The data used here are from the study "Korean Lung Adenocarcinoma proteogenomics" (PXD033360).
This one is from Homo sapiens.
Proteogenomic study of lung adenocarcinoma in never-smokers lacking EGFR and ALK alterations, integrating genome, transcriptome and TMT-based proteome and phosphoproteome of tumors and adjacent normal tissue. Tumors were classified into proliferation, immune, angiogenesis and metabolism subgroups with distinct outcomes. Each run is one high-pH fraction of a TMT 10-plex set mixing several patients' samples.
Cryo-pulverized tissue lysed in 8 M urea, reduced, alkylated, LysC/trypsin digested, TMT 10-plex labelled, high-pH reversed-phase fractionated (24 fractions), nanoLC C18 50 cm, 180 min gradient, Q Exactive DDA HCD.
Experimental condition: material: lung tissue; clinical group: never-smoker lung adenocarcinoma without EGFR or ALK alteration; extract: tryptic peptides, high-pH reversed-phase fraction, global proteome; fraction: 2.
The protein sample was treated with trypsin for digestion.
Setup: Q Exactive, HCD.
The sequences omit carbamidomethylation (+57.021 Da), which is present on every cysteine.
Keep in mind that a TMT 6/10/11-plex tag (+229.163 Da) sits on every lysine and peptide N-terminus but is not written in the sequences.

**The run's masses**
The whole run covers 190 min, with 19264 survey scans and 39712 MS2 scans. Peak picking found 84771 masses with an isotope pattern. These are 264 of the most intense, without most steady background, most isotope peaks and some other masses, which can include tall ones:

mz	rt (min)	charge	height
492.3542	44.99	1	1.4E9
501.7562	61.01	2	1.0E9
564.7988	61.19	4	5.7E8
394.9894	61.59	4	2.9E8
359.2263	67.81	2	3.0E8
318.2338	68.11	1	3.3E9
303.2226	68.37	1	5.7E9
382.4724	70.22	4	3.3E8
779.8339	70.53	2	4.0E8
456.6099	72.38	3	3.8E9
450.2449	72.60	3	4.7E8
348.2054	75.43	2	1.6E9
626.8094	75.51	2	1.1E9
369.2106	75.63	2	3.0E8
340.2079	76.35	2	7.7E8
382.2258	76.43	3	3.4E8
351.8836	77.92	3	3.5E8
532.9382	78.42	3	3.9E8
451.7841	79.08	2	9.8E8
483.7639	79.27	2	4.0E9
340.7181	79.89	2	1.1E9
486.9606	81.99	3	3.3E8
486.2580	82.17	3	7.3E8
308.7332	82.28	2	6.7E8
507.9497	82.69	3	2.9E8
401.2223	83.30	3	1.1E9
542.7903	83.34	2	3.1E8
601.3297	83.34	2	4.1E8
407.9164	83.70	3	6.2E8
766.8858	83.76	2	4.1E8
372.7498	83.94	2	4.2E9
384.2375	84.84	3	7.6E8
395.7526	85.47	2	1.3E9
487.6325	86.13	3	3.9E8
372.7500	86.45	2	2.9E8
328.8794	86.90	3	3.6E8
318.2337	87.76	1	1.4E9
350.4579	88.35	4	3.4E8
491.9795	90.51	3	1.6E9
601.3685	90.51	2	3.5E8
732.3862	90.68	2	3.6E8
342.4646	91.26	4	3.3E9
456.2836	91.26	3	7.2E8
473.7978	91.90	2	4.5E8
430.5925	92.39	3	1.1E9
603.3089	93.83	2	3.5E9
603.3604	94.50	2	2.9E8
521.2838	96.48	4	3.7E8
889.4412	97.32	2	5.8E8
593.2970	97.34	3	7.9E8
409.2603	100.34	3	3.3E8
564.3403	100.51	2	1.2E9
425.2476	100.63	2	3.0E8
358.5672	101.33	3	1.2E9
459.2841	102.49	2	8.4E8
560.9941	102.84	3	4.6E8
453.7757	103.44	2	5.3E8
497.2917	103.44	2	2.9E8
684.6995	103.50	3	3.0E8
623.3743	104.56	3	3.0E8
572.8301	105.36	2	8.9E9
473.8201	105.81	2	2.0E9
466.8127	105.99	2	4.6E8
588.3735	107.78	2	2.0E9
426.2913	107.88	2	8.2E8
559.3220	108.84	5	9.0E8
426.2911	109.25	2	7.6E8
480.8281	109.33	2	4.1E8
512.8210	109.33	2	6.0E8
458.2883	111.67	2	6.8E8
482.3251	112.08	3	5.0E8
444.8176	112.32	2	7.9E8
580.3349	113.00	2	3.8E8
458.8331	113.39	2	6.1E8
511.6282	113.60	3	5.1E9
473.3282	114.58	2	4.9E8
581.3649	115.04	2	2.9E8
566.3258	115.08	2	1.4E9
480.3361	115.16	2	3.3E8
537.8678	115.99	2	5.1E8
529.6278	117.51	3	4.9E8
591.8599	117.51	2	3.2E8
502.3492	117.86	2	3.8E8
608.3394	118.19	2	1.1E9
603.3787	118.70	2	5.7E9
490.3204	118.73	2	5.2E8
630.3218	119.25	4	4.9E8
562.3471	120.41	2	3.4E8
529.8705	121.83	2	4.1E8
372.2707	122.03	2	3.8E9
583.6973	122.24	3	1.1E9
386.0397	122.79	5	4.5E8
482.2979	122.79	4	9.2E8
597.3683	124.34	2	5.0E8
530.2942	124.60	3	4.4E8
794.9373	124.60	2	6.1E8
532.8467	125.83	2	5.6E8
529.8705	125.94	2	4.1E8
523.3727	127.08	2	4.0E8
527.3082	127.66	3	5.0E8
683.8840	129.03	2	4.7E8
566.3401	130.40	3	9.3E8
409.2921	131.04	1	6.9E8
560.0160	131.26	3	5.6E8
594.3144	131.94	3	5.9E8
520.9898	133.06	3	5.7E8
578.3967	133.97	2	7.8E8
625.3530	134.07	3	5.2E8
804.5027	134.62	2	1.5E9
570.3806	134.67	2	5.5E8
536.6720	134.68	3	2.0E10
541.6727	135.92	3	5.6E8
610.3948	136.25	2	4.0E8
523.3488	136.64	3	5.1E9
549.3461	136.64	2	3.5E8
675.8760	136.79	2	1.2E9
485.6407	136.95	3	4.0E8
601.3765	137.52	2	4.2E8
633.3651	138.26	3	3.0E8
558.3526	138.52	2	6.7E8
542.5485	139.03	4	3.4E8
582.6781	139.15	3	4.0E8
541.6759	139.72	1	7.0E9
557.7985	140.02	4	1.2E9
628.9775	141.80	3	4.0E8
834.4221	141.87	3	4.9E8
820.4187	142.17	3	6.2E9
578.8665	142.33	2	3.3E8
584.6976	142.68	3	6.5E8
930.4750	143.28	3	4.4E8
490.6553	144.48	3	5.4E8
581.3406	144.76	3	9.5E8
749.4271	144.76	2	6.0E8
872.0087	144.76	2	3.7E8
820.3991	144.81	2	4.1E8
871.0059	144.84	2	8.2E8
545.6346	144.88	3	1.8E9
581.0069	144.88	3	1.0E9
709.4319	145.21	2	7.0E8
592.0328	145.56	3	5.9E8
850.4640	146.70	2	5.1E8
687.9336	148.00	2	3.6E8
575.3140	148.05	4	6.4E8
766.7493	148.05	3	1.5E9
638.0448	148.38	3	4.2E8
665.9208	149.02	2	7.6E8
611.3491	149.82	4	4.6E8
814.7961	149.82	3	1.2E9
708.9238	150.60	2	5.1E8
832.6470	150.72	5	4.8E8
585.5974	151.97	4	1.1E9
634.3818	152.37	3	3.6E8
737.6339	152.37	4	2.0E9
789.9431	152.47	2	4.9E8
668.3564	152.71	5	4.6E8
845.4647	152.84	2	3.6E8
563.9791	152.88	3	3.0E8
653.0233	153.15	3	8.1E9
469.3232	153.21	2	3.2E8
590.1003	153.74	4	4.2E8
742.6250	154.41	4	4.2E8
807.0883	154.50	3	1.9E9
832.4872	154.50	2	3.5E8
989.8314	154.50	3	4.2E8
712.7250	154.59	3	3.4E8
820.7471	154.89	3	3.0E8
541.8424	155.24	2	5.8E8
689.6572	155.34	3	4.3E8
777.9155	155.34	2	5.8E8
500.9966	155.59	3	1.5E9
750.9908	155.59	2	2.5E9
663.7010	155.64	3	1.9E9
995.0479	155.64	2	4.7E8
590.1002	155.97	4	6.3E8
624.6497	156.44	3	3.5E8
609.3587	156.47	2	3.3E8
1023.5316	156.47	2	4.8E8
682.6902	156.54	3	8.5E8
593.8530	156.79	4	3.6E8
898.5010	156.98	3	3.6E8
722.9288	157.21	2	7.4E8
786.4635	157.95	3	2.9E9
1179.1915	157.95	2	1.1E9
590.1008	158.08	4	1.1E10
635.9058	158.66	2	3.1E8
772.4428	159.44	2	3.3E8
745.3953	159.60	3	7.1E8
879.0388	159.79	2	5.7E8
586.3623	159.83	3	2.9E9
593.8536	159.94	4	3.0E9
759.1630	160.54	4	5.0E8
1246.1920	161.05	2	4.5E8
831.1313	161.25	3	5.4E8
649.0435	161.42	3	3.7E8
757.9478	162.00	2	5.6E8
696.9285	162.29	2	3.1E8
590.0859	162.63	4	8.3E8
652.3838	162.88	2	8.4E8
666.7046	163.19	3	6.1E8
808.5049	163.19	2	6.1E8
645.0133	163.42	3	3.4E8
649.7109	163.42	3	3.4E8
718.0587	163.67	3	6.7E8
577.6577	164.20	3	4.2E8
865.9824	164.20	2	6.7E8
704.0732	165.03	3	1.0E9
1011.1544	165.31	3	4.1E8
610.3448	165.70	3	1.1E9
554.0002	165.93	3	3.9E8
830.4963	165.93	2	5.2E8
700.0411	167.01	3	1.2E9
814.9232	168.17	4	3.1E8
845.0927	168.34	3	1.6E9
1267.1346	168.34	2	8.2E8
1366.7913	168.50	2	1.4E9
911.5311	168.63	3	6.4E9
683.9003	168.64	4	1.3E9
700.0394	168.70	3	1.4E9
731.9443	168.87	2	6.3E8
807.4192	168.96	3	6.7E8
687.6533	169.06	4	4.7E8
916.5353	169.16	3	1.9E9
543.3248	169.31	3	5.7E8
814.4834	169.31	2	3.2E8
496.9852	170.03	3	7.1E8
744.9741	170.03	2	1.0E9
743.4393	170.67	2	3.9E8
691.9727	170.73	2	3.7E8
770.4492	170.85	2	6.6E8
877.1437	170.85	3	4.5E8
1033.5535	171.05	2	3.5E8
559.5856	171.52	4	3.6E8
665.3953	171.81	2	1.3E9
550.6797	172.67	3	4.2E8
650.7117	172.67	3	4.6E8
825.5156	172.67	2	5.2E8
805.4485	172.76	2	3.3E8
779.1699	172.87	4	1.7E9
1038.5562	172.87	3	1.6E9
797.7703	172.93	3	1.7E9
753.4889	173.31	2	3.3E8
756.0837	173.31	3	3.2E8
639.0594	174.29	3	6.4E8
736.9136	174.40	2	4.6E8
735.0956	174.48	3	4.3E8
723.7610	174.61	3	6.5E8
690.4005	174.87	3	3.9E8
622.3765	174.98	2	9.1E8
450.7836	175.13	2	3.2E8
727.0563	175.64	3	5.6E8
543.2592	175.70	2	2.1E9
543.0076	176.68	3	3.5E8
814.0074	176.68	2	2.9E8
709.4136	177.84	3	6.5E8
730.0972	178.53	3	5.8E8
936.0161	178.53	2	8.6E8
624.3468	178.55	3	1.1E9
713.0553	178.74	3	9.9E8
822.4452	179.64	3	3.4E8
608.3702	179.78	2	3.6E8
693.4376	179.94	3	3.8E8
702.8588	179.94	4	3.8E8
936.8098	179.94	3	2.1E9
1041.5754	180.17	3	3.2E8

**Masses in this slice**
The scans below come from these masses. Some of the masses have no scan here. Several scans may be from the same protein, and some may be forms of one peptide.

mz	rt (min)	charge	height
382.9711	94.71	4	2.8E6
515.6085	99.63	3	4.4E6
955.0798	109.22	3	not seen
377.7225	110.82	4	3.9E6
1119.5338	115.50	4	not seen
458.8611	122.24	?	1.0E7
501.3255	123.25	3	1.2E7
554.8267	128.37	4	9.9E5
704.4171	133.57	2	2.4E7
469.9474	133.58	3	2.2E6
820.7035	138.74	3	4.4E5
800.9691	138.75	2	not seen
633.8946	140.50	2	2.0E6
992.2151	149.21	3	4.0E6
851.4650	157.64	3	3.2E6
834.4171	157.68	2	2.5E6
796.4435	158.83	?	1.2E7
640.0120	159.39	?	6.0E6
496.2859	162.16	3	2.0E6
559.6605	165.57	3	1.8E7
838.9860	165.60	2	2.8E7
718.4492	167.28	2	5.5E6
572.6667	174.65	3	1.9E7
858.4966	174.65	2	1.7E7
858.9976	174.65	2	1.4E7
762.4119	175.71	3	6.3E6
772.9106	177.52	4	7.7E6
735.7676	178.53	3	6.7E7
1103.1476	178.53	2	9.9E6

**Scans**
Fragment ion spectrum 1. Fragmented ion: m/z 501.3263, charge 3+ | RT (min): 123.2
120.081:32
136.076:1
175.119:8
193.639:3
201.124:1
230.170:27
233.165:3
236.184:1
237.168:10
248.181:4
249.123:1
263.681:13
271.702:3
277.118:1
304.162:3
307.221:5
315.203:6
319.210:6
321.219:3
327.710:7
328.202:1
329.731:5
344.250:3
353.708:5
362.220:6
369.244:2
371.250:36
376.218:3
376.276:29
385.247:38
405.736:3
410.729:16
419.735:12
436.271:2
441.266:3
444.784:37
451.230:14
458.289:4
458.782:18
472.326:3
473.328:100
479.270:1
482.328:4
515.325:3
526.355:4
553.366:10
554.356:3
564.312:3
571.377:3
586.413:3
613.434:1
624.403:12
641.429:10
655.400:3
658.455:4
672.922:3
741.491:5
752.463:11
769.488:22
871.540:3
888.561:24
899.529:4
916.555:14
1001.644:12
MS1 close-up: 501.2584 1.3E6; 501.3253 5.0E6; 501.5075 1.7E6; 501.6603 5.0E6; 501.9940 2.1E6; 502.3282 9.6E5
Top candidate: RLAAQFIPK
Chance of being right: 0.99
Matched peaks: 376.276 is y1, 473.328 is y2, 237.168 is y2 2+, 586.413 is y3, 193.639 is b1 2+, 641.429 is b4, 321.219 is b4 2+, 769.488 is b5, 385.247 is b5 2+, 916.555 is b6, 458.782 is b6 2+, 515.325 is b7 2+, 482.328 is b2-NH3, 553.366 is b3-NH3, 624.403 is b4-NH3, 752.463 is b5-NH3, 899.529 is b6-NH3, 613.434 is a4, 741.491 is a5, 888.561 is a6, 120.081 is immonium F, 230.170 is cleaved tag

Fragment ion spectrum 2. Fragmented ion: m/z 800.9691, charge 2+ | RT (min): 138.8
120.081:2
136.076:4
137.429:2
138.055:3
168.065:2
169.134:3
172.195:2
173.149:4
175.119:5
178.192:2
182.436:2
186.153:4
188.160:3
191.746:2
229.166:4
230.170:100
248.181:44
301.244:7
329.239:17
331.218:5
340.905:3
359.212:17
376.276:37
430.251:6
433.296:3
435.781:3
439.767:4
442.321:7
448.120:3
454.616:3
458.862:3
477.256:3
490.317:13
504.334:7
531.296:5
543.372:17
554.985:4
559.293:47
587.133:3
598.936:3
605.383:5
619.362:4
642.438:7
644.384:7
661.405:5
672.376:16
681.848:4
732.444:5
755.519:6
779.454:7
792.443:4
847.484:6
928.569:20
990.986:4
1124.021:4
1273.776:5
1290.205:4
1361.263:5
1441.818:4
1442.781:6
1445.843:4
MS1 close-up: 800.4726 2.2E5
Top candidate: no peptide assigned
Some peaks fit a peptide that may have been co-isolated: VLTVINQTQK (2+, m/z 801.50): 376.276 is y1, 442.321 is b2, 504.334 is y2, 543.372 is b3, 605.383 is y3, 642.438 is b4, 755.519 is b5, 847.484 is y5, 1273.776 is y9

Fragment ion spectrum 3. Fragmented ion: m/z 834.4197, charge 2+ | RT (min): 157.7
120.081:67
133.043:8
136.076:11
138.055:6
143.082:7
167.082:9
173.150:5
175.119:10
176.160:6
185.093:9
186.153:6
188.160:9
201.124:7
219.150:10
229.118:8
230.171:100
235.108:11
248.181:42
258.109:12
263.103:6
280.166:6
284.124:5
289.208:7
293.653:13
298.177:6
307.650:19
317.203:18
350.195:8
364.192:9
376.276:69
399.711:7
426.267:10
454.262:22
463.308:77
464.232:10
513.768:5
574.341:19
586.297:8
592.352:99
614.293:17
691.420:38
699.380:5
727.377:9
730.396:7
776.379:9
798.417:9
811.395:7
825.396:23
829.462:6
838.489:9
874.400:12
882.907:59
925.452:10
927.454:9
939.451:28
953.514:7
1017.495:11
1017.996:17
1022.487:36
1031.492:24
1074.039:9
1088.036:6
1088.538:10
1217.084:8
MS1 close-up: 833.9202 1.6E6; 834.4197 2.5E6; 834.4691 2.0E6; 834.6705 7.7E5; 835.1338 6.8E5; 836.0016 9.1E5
Top candidate: no confident match

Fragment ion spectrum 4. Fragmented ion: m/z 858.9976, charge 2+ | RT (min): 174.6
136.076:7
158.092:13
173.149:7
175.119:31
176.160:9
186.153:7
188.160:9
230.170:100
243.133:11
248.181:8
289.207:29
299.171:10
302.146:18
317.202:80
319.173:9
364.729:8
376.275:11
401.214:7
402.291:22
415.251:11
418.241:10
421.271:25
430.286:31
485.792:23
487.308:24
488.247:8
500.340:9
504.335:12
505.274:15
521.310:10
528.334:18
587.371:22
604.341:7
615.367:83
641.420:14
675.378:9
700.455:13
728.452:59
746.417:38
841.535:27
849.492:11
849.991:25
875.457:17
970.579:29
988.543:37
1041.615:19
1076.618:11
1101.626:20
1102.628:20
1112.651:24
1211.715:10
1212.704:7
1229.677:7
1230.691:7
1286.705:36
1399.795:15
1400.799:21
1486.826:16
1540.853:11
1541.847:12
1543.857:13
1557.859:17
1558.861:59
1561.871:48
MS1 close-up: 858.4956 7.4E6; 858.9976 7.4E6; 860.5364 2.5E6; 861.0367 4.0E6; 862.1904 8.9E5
Top candidate: SLGQILEAAVSVGSR isolated at M+1
Chance of being right: 0.99
Matched peaks: 175.119 is y1, 319.173 is y3, 418.241 is y4, 505.274 is y5, 604.341 is y6, 675.378 is y7, 746.417 is y8, 875.457 is y9, 988.543 is y10, 1101.626 is y11, 1229.677 is y12, 1286.705 is y13, 1399.795 is y14, 317.202 is b1, 430.286 is b2, 487.308 is b3, 615.367 is b4, 728.452 is b5, 841.535 is b6, 970.579 is b7, 1041.615 is b8, 1112.651 is b9, 1211.715 is b10, 158.092 is y1-NH3, 302.146 is y3-NH3, 401.214 is y4-NH3, 488.247 is y5-NH3, 289.207 is a1, 402.291 is a2, 587.371 is a4, 700.455 is a5, 849.492 is p-H2O 2+, 849.991 is p-NH3 2+, 243.133 is int(LE), 299.171 is int(LGQ), 230.170 is cleaved tag, 1102.628 is y11 M+1, 1230.691 is y12 M+1, 1400.799 is y14 M+1

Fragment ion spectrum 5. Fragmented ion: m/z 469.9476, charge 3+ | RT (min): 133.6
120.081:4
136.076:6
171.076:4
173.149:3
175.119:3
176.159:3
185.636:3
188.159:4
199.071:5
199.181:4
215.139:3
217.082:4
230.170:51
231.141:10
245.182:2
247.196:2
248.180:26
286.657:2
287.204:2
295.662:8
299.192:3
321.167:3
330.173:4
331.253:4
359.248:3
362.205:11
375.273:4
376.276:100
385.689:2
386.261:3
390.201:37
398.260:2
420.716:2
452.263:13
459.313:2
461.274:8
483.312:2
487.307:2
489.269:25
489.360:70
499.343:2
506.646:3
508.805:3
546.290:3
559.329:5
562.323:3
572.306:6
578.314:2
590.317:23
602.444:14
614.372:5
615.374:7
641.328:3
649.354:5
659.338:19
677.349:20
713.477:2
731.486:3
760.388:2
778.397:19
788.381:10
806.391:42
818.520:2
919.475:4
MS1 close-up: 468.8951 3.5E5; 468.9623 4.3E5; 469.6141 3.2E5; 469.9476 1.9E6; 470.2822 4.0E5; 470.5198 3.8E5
Top candidate: CVTSELLK
Chance of being right: 0.99
Matched peaks: 376.276 is y1, 489.360 is y2, 245.182 is y2 2+, 602.444 is y3, 731.486 is y4, 818.520 is y5, 390.201 is b1, 489.269 is b2, 590.317 is b3, 677.349 is b4, 806.391 is b5, 919.475 is b6, 359.248 is y1-NH3, 713.477 is y4-H2O, 572.306 is b3-H2O, 659.338 is b4-H2O, 788.381 is b5-H2O, 362.205 is a1, 461.274 is a2, 562.323 is a3, 649.354 is a4, 778.397 is a5, 199.071 is int(SE-H2O), 217.082 is int(SE), 230.170 is cleaved tag

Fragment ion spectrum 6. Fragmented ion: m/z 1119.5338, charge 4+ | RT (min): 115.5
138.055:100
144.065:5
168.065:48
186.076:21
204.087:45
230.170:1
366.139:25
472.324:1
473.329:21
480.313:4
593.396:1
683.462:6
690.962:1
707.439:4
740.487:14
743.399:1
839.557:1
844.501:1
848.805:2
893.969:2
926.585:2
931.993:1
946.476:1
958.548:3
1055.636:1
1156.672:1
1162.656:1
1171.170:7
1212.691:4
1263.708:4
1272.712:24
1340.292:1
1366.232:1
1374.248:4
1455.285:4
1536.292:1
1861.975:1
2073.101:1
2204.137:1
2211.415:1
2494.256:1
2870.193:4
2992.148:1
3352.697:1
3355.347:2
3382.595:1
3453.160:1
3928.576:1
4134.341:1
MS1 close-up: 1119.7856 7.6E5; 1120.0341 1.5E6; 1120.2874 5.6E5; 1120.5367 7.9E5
Top candidate: LHINHNNLTESVGPLPK with an N-glycan of about 2134 Da, composition not settled
Chance of being right: 0.90
Matched peaks: 473.329 is y2, 683.462 is y4, 740.487 is y5, 839.557 is y6, 926.585 is y7, 1055.636 is y8, 1156.672 is y9, 480.313 is b2, 593.396 is b3, 707.439 is b4, 844.501 is b5, 958.548 is b6, 138.055 is ox HexNAc fragment, 144.065 is ox HexNAc fragment, 168.065 is ox HexNAc-2H2O, 186.076 is ox HexNAc-H2O, 204.087 is ox HexNAc, 366.139 is ox HexHexNAc, 848.805 is Y1 3+, 1171.170 is Y0 2+, 1272.712 is Y1 2+, 1374.248 is Y2 2+, 1455.285 is Y3 2+, 1536.292 is Y4 2+, 230.170 is cleaved tag

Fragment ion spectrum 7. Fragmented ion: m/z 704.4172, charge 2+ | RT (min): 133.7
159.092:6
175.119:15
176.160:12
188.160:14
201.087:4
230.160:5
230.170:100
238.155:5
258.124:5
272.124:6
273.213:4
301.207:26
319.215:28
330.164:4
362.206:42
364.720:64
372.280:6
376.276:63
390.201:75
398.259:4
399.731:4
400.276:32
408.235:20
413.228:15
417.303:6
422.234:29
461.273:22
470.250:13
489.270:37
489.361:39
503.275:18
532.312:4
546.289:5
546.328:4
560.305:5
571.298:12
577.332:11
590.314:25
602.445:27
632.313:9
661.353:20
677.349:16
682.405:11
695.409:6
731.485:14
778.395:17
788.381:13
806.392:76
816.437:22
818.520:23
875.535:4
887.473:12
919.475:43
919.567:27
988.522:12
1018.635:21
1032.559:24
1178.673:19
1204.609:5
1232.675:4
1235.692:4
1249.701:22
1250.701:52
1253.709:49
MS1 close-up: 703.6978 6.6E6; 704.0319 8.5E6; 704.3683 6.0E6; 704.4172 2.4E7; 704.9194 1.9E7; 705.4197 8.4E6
The same neutral mass as scan 5, at another charge and at about the same time. Recurring here: that scan's b4, b5, b6, y1, y2, y3, y4 and y5.
Top candidate: CVTSELLK
Chance of being right: 0.99
Matched peaks: 376.276 is y1, 489.361 is y2, 602.445 is y3, 731.485 is y4, 818.520 is y5, 919.567 is y6, 1018.635 is y7, 390.201 is b1, 489.270 is b2, 590.314 is b3, 677.349 is b4, 806.392 is b5, 919.475 is b6, 1032.559 is b7, 788.381 is b5-H2O, 362.206 is a1, 461.273 is a2, 778.395 is a5, 695.409 is p-H2O 2+, 330.164 is int(SEL), 230.170 is cleaved tag

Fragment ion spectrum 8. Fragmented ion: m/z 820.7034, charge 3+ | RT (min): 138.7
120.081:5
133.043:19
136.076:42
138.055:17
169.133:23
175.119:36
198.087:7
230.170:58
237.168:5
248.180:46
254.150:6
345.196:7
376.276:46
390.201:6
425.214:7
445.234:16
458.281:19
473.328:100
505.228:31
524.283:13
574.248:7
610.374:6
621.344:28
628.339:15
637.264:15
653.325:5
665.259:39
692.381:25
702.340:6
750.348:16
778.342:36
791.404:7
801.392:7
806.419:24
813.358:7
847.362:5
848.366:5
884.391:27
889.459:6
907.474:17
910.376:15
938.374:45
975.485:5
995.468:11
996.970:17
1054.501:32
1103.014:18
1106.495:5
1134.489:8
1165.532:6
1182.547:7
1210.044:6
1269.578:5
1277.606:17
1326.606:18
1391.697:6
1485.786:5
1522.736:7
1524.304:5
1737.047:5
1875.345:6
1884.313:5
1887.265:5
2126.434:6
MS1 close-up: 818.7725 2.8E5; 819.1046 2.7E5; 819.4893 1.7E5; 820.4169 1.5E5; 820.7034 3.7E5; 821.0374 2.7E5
Top candidate: CDCICPVGSQGLACEVSYR
Chance of being right: 0.99
Matched peaks: 175.119 is y1, 425.214 is y3, 524.283 is y4, 653.325 is y5, 813.358 is y6, 884.391 is y7, 1054.501 is y9, 1182.547 is y10, 1269.578 is y11, 1326.606 is y12, 1522.736 is y14, 390.201 is b1, 505.228 is b2, 665.259 is b3, 778.342 is b4, 938.374 is b5, 1134.489 is b7, 1165.532 is y10-NH3, 637.264 is a3, 750.348 is a4, 910.376 is a5, 1106.495 is a7, 254.150 is int(PVG), 133.043 is immonium C(cam), 136.076 is immonium Y, 230.170 is cleaved tag

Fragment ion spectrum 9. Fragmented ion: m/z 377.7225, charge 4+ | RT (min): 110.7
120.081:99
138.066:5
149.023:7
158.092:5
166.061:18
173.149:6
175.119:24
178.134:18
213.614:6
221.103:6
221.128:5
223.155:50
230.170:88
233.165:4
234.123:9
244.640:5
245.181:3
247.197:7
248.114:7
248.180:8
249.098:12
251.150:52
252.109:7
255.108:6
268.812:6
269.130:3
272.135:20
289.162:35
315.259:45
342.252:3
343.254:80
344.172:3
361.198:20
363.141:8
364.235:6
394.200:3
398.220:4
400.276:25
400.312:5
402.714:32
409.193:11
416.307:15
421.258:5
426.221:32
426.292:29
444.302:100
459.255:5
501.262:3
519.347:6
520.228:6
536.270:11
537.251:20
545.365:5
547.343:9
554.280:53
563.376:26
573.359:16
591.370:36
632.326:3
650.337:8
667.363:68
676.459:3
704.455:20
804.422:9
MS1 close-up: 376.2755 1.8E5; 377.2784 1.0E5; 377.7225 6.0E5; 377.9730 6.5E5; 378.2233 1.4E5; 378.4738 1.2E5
Top candidate: LTFIHLQHNR
Chance of being right: 0.99
Matched peaks: 175.119 is y1, 289.162 is y2, 426.221 is y3, 213.614 is y3 2+, 554.280 is y4, 667.363 is y5, 804.422 is y6, 402.714 is y6 2+, 268.812 is y6 3+, 459.255 is y7 2+, 343.254 is b1, 444.302 is b2, 591.370 is b3, 704.455 is b4, 421.258 is b5 2+, 158.092 is y1-NH3, 272.135 is y2-NH3, 409.193 is y3-NH3, 536.270 is y4-H2O, 537.251 is y4-NH3, 269.130 is y4-NH3 2+, 650.337 is y5-NH3, 394.200 is y6-NH3 2+, 426.292 is b2-H2O, 573.359 is b3-H2O, 315.259 is a1, 416.307 is a2, 563.376 is a3, 676.459 is a4, 223.155 is int(IH-CO), 251.150 is int(IH), 252.109 is int(HN), 364.235 is int(IHL), 398.220 is int(FIH), 120.081 is immonium F, 230.170 is cleaved tag

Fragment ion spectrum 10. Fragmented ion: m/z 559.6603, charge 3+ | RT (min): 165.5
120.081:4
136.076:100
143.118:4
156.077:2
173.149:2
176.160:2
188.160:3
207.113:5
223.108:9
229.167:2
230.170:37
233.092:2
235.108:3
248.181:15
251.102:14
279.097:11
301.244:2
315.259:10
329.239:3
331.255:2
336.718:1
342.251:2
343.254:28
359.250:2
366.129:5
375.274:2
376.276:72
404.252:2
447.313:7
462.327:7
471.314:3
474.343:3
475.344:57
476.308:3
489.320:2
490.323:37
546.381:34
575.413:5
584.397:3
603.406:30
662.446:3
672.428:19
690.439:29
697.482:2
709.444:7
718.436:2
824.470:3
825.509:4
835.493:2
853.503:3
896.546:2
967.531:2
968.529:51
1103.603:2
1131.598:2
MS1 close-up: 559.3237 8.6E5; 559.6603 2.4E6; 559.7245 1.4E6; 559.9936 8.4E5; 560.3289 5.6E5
Top candidate: LFLSYDYAVK
Chance of being right: 0.99
Matched peaks: 376.276 is y1, 475.344 is y2, 546.381 is y3, 709.444 is y4, 824.470 is y5, 343.254 is b1, 490.323 is b2, 603.406 is b3, 690.439 is b4, 853.503 is b5, 968.529 is b6, 1131.598 is b7, 359.250 is y1-NH3, 672.428 is b4-H2O, 835.493 is b5-H2O, 315.259 is a1, 462.327 is a2, 575.413 is a3, 662.446 is a4, 825.509 is a5, 1103.603 is a7, 207.113 is int(YA-CO), 223.108 is int(SY-CO), 233.092 is int(SY-H2O), 235.108 is int(YA), 251.102 is int(SY), 279.097 is int(YD), 366.129 is int(SYD), 120.081 is immonium F, 136.076 is immonium Y, 230.170 is cleaved tag

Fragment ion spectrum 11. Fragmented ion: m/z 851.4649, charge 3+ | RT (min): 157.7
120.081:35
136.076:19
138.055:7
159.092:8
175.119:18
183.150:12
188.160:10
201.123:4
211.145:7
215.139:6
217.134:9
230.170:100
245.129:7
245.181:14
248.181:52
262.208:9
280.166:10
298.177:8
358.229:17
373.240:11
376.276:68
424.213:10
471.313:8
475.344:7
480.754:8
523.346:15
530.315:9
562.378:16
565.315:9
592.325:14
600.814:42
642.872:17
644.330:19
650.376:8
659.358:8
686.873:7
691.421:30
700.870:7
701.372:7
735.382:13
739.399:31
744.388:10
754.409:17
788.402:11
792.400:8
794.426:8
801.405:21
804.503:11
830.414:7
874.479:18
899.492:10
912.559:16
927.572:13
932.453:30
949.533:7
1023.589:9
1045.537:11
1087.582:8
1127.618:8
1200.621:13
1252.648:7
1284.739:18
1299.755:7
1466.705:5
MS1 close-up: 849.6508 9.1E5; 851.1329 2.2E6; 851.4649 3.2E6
Top candidate: GRPGSGTSGVDSLSNFIESVK
Chance of being right: 0.99
Matched peaks: 376.276 is y1, 475.344 is y2, 562.378 is y3, 691.421 is y4, 804.503 is y5, 1200.621 is b11, 600.814 is b11 2+, 644.330 is b12 2+, 700.870 is b13 2+, 744.388 is b14 2+, 801.405 is b15 2+, 735.382 is b14-H2O 2+, 792.400 is b15-H2O 2+, 120.081 is immonium F, 230.170 is cleaved tag, 701.372 is b13 2+ M+1

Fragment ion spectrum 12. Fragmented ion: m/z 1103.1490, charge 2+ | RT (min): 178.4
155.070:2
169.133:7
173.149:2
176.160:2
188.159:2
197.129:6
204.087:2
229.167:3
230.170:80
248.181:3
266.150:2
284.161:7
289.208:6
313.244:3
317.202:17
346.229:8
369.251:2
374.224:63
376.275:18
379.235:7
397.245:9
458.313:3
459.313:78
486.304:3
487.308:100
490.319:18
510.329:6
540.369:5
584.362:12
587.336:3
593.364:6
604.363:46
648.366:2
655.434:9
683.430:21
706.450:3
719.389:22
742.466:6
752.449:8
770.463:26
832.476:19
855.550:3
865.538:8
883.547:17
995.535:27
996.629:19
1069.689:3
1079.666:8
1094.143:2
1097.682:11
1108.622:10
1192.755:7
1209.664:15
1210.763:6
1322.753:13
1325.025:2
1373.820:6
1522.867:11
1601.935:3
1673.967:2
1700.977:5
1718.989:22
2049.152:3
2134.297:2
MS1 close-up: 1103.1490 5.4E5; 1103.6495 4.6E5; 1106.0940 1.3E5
Top candidate: SGLPVSLLTLYLDNNK
Chance of being right: 0.99
Matched peaks: 376.275 is y1, 490.319 is y2, 604.363 is y3, 719.389 is y4, 832.476 is y5, 995.535 is y6, 1108.622 is y7, 1209.664 is y8, 1322.753 is y9, 1522.867 is y11, 1718.989 is y13, 317.202 is b1, 374.224 is b2, 487.308 is b3, 584.362 is b4, 683.430 is b5, 770.463 is b6, 883.547 is b7, 996.629 is b8, 1097.682 is b9, 1210.763 is b10, 1373.820 is b11, 1601.935 is b13, 587.336 is y3-NH3, 1700.977 is y13-H2O, 752.449 is b6-H2O, 865.538 is b7-H2O, 1079.666 is b9-H2O, 1192.755 is b10-H2O, 289.208 is a1, 346.229 is a2, 459.313 is a3, 655.434 is a5, 742.466 is a6, 855.550 is a7, 1069.689 is a9, 1094.143 is p-H2O 2+, 169.133 is int(PV-CO), 197.129 is int(PV), 266.150 is int(PVS-H2O), 284.161 is int(PVS), 397.245 is int(LPVS), 510.329 is int(PVSLL), 230.170 is cleaved tag

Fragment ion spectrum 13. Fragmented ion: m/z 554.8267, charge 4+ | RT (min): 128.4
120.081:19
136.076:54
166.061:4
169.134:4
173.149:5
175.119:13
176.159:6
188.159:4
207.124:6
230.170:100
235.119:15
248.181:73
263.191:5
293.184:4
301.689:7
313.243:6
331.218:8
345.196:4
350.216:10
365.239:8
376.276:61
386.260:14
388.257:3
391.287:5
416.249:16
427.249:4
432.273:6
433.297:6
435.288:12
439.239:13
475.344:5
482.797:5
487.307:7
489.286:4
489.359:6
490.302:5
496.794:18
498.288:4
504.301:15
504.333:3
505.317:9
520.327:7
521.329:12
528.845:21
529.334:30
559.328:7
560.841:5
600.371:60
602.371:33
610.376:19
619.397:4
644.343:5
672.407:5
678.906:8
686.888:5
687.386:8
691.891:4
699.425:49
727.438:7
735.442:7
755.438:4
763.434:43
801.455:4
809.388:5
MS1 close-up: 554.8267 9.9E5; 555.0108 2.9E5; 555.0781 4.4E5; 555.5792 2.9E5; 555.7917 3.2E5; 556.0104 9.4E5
Top candidate: WLAYPHYKPPEK
Chance of being right: 0.99
Matched peaks: 376.276 is y1, 505.317 is y2, 602.371 is y3, 301.689 is y3 2+, 699.425 is y4, 350.216 is y4 2+, 528.845 is y5 2+, 610.376 is y6 2+, 678.906 is y7 2+, 727.438 is y8 2+, 416.249 is b1, 529.334 is b2, 600.371 is b3, 763.434 is b4, 487.307 is y2-H2O, 520.327 is y5-NH3 2+, 388.257 is a1, 735.442 is a4, 207.124 is int(PH-CO), 235.119 is int(PH), 521.329 is int(YK), 755.438 is int(PHYK), 136.076 is immonium Y, 230.170 is cleaved tag

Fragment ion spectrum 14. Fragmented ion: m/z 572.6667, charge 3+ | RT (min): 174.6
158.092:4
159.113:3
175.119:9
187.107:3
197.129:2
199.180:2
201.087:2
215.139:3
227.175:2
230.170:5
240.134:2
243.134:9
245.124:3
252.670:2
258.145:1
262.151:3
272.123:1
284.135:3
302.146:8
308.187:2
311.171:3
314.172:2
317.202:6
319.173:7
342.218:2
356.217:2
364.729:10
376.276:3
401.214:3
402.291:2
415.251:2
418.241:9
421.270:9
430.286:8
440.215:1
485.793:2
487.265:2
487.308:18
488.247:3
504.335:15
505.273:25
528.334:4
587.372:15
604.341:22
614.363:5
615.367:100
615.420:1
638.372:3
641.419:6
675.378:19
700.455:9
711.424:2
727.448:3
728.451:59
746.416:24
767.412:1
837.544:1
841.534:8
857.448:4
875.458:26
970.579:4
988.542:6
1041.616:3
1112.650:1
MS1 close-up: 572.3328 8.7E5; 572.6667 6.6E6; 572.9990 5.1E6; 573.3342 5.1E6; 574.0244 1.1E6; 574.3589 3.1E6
Top candidate: SLGQILEAAVSVGSR
Chance of being right: 0.99
Matched peaks: 175.119 is y1, 262.151 is y2, 319.173 is y3, 418.241 is y4, 505.273 is y5, 604.341 is y6, 675.378 is y7, 746.416 is y8, 875.458 is y9, 988.542 is y10, 317.202 is b1, 430.286 is b2, 487.308 is b3, 615.367 is b4, 728.451 is b5, 841.534 is b6, 970.579 is b7, 1041.616 is b8, 1112.650 is b9, 158.092 is y1-NH3, 245.124 is y2-NH3, 302.146 is y3-NH3, 401.214 is y4-NH3, 487.265 is y5-H2O, 488.247 is y5-NH3, 857.448 is y9-H2O, 711.424 is b5-NH3, 402.291 is a2, 587.372 is a4, 700.455 is a5, 159.113 is int(VS-CO), 187.107 is int(VS), 199.180 is int(IL-CO), 201.087 is int(EA), 215.139 is int(LE-CO), 227.175 is int(IL), 240.134 is int(AVS-H2O), 243.134 is int(LE), 258.145 is int(AVS), 272.123 is int(EAA), 314.172 is int(LEA), 356.217 is int(ILE), 230.170 is cleaved tag

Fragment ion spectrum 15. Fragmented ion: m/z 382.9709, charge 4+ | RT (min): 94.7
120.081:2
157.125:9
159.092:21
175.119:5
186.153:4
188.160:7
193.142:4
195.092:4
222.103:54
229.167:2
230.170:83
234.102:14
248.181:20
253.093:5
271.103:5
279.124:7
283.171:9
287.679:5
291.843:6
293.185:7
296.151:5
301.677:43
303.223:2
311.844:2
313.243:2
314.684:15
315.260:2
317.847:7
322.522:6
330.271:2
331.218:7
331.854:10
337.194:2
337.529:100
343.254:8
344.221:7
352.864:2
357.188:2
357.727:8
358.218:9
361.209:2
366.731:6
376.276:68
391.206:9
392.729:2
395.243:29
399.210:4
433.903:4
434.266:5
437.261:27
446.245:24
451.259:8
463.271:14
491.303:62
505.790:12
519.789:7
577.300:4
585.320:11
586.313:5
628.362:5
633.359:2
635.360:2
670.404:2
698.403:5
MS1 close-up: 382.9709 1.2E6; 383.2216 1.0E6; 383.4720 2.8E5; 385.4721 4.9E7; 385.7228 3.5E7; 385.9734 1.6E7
Top candidate: TDRLWHDK
Chance of being right: 0.99
Matched peaks: 376.276 is y1, 491.303 is y2, 628.362 is y3, 314.684 is y3 2+, 331.218 is b1, 446.245 is b2, 301.677 is b3 2+, 358.218 is b4 2+, 451.259 is b5 2+, 519.789 is b6 2+, 577.300 is b7 2+, 399.210 is y4-NH3 2+, 585.320 is b3-NH3, 698.403 is b4-NH3, 303.223 is a1, 159.092 is immonium W, 230.170 is cleaved tag

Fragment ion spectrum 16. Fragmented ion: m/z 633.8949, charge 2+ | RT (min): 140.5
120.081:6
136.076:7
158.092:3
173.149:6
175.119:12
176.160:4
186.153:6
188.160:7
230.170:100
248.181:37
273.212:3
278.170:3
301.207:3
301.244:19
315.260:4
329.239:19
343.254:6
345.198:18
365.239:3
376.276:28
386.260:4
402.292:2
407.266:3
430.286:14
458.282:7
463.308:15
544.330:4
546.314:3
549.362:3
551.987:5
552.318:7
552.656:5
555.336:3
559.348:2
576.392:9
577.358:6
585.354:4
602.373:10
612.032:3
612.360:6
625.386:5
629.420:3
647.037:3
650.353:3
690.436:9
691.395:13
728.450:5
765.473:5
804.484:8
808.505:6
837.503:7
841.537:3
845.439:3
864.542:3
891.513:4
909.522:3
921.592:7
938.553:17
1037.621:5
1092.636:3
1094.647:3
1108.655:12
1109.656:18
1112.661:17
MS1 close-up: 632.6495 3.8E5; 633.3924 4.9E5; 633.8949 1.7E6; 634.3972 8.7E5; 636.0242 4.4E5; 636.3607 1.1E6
Top candidate: VTFNLSK
Chance of being right: 0.99
Matched peaks: 376.276 is y1, 463.308 is y2, 576.392 is y3, 690.436 is y4, 837.503 is y5, 938.553 is y6, 329.239 is b1, 430.286 is b2, 577.358 is b3, 691.395 is b4, 804.484 is b5, 891.513 is b6, 559.348 is b3-H2O, 301.244 is a1, 402.292 is a2, 549.362 is a3, 625.386 is p-NH3 2+, 120.081 is immonium F, 230.170 is cleaved tag
Another precursor seems to contribute: LSNLALVKPEK (3+, m/z 633.75): 544.330 is b3, 602.373 is y3, 728.450 is b5, 841.537 is b6

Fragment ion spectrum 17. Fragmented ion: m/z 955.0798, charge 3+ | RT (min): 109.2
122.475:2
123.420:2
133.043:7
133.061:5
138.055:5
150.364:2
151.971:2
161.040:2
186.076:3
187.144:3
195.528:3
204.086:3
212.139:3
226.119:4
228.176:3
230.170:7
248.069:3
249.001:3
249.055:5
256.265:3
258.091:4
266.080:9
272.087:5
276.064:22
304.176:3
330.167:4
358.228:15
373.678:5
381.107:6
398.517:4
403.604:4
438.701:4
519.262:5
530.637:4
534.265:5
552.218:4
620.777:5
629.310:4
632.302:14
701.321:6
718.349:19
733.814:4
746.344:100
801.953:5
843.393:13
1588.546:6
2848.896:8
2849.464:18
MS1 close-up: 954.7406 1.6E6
Top candidate: QCNNPPPQNGGSPCSGPASETLDCS isolated at M+3
Chance of being right: 0.85
Matched peaks: 266.080 is y2, 381.107 is y3, 358.228 is b1, 632.302 is b3, 746.344 is b4, 843.393 is b5, 248.069 is y2-H2O, 718.349 is a4, 226.119 is int(PQ), 258.091 is int(PC), 276.064 is int(DC), 330.167 is int(TLD), 534.265 is int(PPPQN), 133.043 is immonium C(cam), 230.170 is cleaved tag

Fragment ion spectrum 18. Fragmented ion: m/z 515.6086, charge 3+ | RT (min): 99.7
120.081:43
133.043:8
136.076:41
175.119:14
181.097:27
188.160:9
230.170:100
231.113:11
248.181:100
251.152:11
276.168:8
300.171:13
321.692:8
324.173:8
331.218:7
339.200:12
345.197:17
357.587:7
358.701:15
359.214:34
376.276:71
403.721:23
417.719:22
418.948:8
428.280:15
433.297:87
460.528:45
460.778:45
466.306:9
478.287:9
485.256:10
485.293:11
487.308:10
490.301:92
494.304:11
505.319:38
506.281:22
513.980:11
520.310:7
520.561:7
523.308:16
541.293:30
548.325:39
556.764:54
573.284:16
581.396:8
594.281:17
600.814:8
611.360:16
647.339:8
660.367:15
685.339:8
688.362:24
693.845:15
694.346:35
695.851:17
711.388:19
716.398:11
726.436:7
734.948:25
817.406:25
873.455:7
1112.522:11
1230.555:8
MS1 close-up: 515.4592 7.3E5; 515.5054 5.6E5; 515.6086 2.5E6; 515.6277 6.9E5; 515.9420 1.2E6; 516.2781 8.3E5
Top candidate: DRGFEYDGK
Chance of being right: 0.99
Matched peaks: 376.276 is y1, 433.297 is y2, 548.325 is y3, 711.388 is y4, 600.814 is y8 2+, 345.197 is b1, 251.152 is b2 2+, 417.719 is b5 2+, 1112.522 is b7, 556.764 is b7 2+, 541.293 is b3-NH3, 688.362 is b4-NH3, 817.406 is b5-NH3, 120.081 is immonium F, 136.076 is immonium Y, 230.170 is cleaved tag

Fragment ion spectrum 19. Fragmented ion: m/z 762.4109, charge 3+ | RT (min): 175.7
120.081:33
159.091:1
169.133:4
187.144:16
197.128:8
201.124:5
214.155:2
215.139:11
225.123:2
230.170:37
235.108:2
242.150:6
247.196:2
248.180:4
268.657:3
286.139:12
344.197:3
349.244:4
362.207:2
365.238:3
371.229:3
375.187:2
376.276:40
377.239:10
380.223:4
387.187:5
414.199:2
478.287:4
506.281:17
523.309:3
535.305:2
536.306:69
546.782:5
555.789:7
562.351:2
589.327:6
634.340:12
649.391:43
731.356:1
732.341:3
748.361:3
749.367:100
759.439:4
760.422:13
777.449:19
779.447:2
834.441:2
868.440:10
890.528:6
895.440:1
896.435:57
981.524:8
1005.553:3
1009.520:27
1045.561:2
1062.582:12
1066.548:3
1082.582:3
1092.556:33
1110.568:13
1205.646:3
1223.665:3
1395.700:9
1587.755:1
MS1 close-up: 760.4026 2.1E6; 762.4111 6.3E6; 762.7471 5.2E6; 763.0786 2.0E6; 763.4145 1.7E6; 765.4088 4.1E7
Top candidate: FEQDFLTIGDLQLCK
Chance of being right: 0.99
Matched peaks: 376.276 is y1, 536.306 is y2, 268.657 is y2 2+, 649.391 is y3, 777.449 is y4, 890.528 is y5, 1005.553 is y6, 1062.582 is y7, 377.239 is b1, 506.281 is b2, 634.340 is b3, 749.367 is b4, 896.435 is b5, 1009.520 is b6, 1110.568 is b7, 1395.700 is b10, 759.439 is y4-H2O, 760.422 is y4-NH3, 1045.561 is y7-NH3, 731.356 is b4-H2O, 732.341 is b4-NH3, 1092.556 is b7-H2O, 1205.646 is b8-H2O, 349.244 is a1, 478.287 is a2, 868.440 is a5, 981.524 is a6, 187.144 is int(LT-CO), 197.128 is int(LT-H2O), 214.155 is int(LQ-CO), 215.139 is int(LT), 242.150 is int(LQ), 286.139 is int(IGD), 344.197 is int(FLT-H2O), 362.207 is int(FLT), 387.187 is int(TIGD), 414.199 is int(GDLQ), 120.081 is immonium F, 230.170 is cleaved tag

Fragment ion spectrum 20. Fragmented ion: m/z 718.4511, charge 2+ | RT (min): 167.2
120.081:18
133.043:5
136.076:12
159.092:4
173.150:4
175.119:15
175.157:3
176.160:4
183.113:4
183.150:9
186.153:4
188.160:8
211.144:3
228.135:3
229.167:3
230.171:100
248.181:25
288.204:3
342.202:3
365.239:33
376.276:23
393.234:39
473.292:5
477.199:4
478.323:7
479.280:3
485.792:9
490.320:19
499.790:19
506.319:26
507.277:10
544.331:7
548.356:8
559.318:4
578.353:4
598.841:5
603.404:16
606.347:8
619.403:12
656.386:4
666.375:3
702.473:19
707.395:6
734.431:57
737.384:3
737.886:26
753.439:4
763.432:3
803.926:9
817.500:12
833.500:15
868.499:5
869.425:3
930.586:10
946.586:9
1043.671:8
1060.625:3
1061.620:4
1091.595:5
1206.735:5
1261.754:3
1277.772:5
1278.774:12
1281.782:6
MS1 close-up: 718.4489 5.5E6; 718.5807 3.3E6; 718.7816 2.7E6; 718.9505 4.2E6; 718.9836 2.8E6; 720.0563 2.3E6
Top candidate: YLLDVLNK
Chance of being right: 0.99
Matched peaks: 376.276 is y1, 490.320 is y2, 603.404 is y3, 702.473 is y4, 817.500 is y5, 930.586 is y6, 1043.671 is y7, 393.234 is b1, 506.319 is b2, 619.403 is b3, 734.431 is b4, 833.500 is b5, 946.586 is b6, 1060.625 is b7, 473.292 is y2-NH3, 365.239 is a1, 478.323 is a2, 228.135 is int(LN), 342.202 is int(LLD), 136.076 is immonium Y, 230.171 is cleaved tag, 1061.620 is b7 M+1

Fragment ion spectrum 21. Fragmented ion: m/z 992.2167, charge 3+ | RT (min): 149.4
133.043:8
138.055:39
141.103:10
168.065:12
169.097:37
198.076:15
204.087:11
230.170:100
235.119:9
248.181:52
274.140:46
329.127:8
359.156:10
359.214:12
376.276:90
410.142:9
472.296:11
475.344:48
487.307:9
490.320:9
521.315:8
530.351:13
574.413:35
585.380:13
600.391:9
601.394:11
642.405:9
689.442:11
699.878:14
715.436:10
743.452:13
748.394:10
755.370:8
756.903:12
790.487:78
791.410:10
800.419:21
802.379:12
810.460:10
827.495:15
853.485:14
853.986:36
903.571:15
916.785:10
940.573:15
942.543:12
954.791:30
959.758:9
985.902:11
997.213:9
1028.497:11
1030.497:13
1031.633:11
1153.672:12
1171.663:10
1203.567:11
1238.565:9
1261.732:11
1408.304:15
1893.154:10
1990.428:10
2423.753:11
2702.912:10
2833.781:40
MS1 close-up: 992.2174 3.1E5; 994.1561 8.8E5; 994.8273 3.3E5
Top candidate: no reliable match

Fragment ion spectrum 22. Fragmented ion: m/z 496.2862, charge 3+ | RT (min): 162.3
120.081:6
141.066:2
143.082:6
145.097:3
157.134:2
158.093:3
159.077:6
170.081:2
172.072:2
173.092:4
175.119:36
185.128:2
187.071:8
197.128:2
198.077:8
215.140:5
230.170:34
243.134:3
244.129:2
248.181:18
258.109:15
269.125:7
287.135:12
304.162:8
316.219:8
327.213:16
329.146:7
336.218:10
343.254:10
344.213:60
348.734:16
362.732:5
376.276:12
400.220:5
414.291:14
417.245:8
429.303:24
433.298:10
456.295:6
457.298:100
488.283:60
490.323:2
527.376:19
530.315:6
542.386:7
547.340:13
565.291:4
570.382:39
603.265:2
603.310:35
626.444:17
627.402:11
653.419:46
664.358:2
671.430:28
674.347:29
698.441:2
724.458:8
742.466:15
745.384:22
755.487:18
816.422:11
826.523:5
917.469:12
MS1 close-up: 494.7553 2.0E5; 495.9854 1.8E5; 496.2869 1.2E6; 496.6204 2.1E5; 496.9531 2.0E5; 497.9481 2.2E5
Top candidate: NLLTAAADAIER
Chance of being right: 0.99
Matched peaks: 175.119 is y1, 304.162 is y2, 417.245 is y3, 488.283 is y4, 603.310 is y5, 674.347 is y6, 745.384 is y7, 816.422 is y8, 917.469 is y9, 344.213 is b1, 457.298 is b2, 570.382 is b3, 671.430 is b4, 742.466 is b5, 158.093 is y1-NH3, 287.135 is y2-NH3, 400.220 is y3-NH3, 653.419 is b4-H2O, 724.458 is b5-H2O, 316.219 is a1, 429.303 is a2, 542.386 is a3, 143.082 is int(AA), 145.097 is int(TA-CO), 157.134 is int(AI-CO), 159.077 is int(AD-CO), 173.092 is int(TA), 185.128 is int(AI), 187.071 is int(AD), 197.128 is int(LT-H2O), 215.140 is int(LT), 243.134 is int(IE), 244.129 is int(TAA), 258.109 is int(AAD), 329.146 is int(AAAD), 230.170 is cleaved tag

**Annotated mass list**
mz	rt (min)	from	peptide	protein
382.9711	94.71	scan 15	TDRLWHDK	TUBGCP3
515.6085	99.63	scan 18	DRGFEYDGK	NLN
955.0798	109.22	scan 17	QCNNPPPQNGGSPCSGPASETLDCS isolated at M+3	C8B
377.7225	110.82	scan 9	LTFIHLQHNR	LUM
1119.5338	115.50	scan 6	LHINHNNLTESVGPLPK, glycosylated (about 2134 Da of glycan, composition uncertain)	LUM
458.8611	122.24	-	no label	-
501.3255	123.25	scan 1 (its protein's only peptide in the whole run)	RLAAQFIPK	API5 (rests on one peptide)
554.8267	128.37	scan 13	WLAYPHYKPPEK	PCYOX1
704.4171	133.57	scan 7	CVTSELLK	EIF3G
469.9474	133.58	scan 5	CVTSELLK	EIF3G
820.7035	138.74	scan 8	CDCICPVGSQGLACEVSYR	C8B
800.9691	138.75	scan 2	no label	-
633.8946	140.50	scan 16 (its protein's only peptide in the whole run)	VTFNLSK	KIN (rests on one peptide)
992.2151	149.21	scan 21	no label	-
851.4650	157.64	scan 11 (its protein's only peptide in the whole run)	GRPGSGTSGVDSLSNFIESVK	RBM12B (rests on one peptide)
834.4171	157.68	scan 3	no label	-
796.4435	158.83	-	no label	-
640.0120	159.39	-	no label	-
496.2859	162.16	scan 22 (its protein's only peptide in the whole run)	NLLTAAADAIER	ABCD1 (rests on one peptide)
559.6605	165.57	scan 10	LFLSYDYAVK	PCYOX1
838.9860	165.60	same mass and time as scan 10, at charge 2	LFLSYDYAVK	PCYOX1
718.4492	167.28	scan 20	YLLDVLNK	TUBGCP3
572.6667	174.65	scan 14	SLGQILEAAVSVGSR	MROH1
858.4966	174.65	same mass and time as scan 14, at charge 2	SLGQILEAAVSVGSR	MROH1
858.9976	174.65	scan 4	SLGQILEAAVSVGSR isolated at M+1	MROH1
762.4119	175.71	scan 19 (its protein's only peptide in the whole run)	FEQDFLTIGDLQLCK	PANK2 (rests on one peptide)
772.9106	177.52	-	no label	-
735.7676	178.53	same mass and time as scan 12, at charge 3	SGLPVSLLTLYLDNNK	LUM
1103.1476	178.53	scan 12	SGLPVSLLTLYLDNNK	LUM

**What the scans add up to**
- Scans 6, 9 and 12: 3 peptides of Lumican (LUM, P51884). These scans cover residues 121-137, 161-170 and 201-216 of its 338 residues.
- Scans 8 and 17: 2 peptides of Complement component C8 beta chain (C8B, P07358). These scans cover residues 521-539 and 567-591 of its 591 residues.
- Scans 10 and 13: 2 peptides of Prenylcysteine oxidase 1 (PCYOX1, Q9UHG3). These scans cover residues 421-430 and 433-444 of its 505 residues.
- Scans 15 and 20: 2 peptides of Gamma-tubulin complex component 3 (TUBGCP3, Q96CW5). These scans cover residues 456-463 and 544-551 of its 907 residues.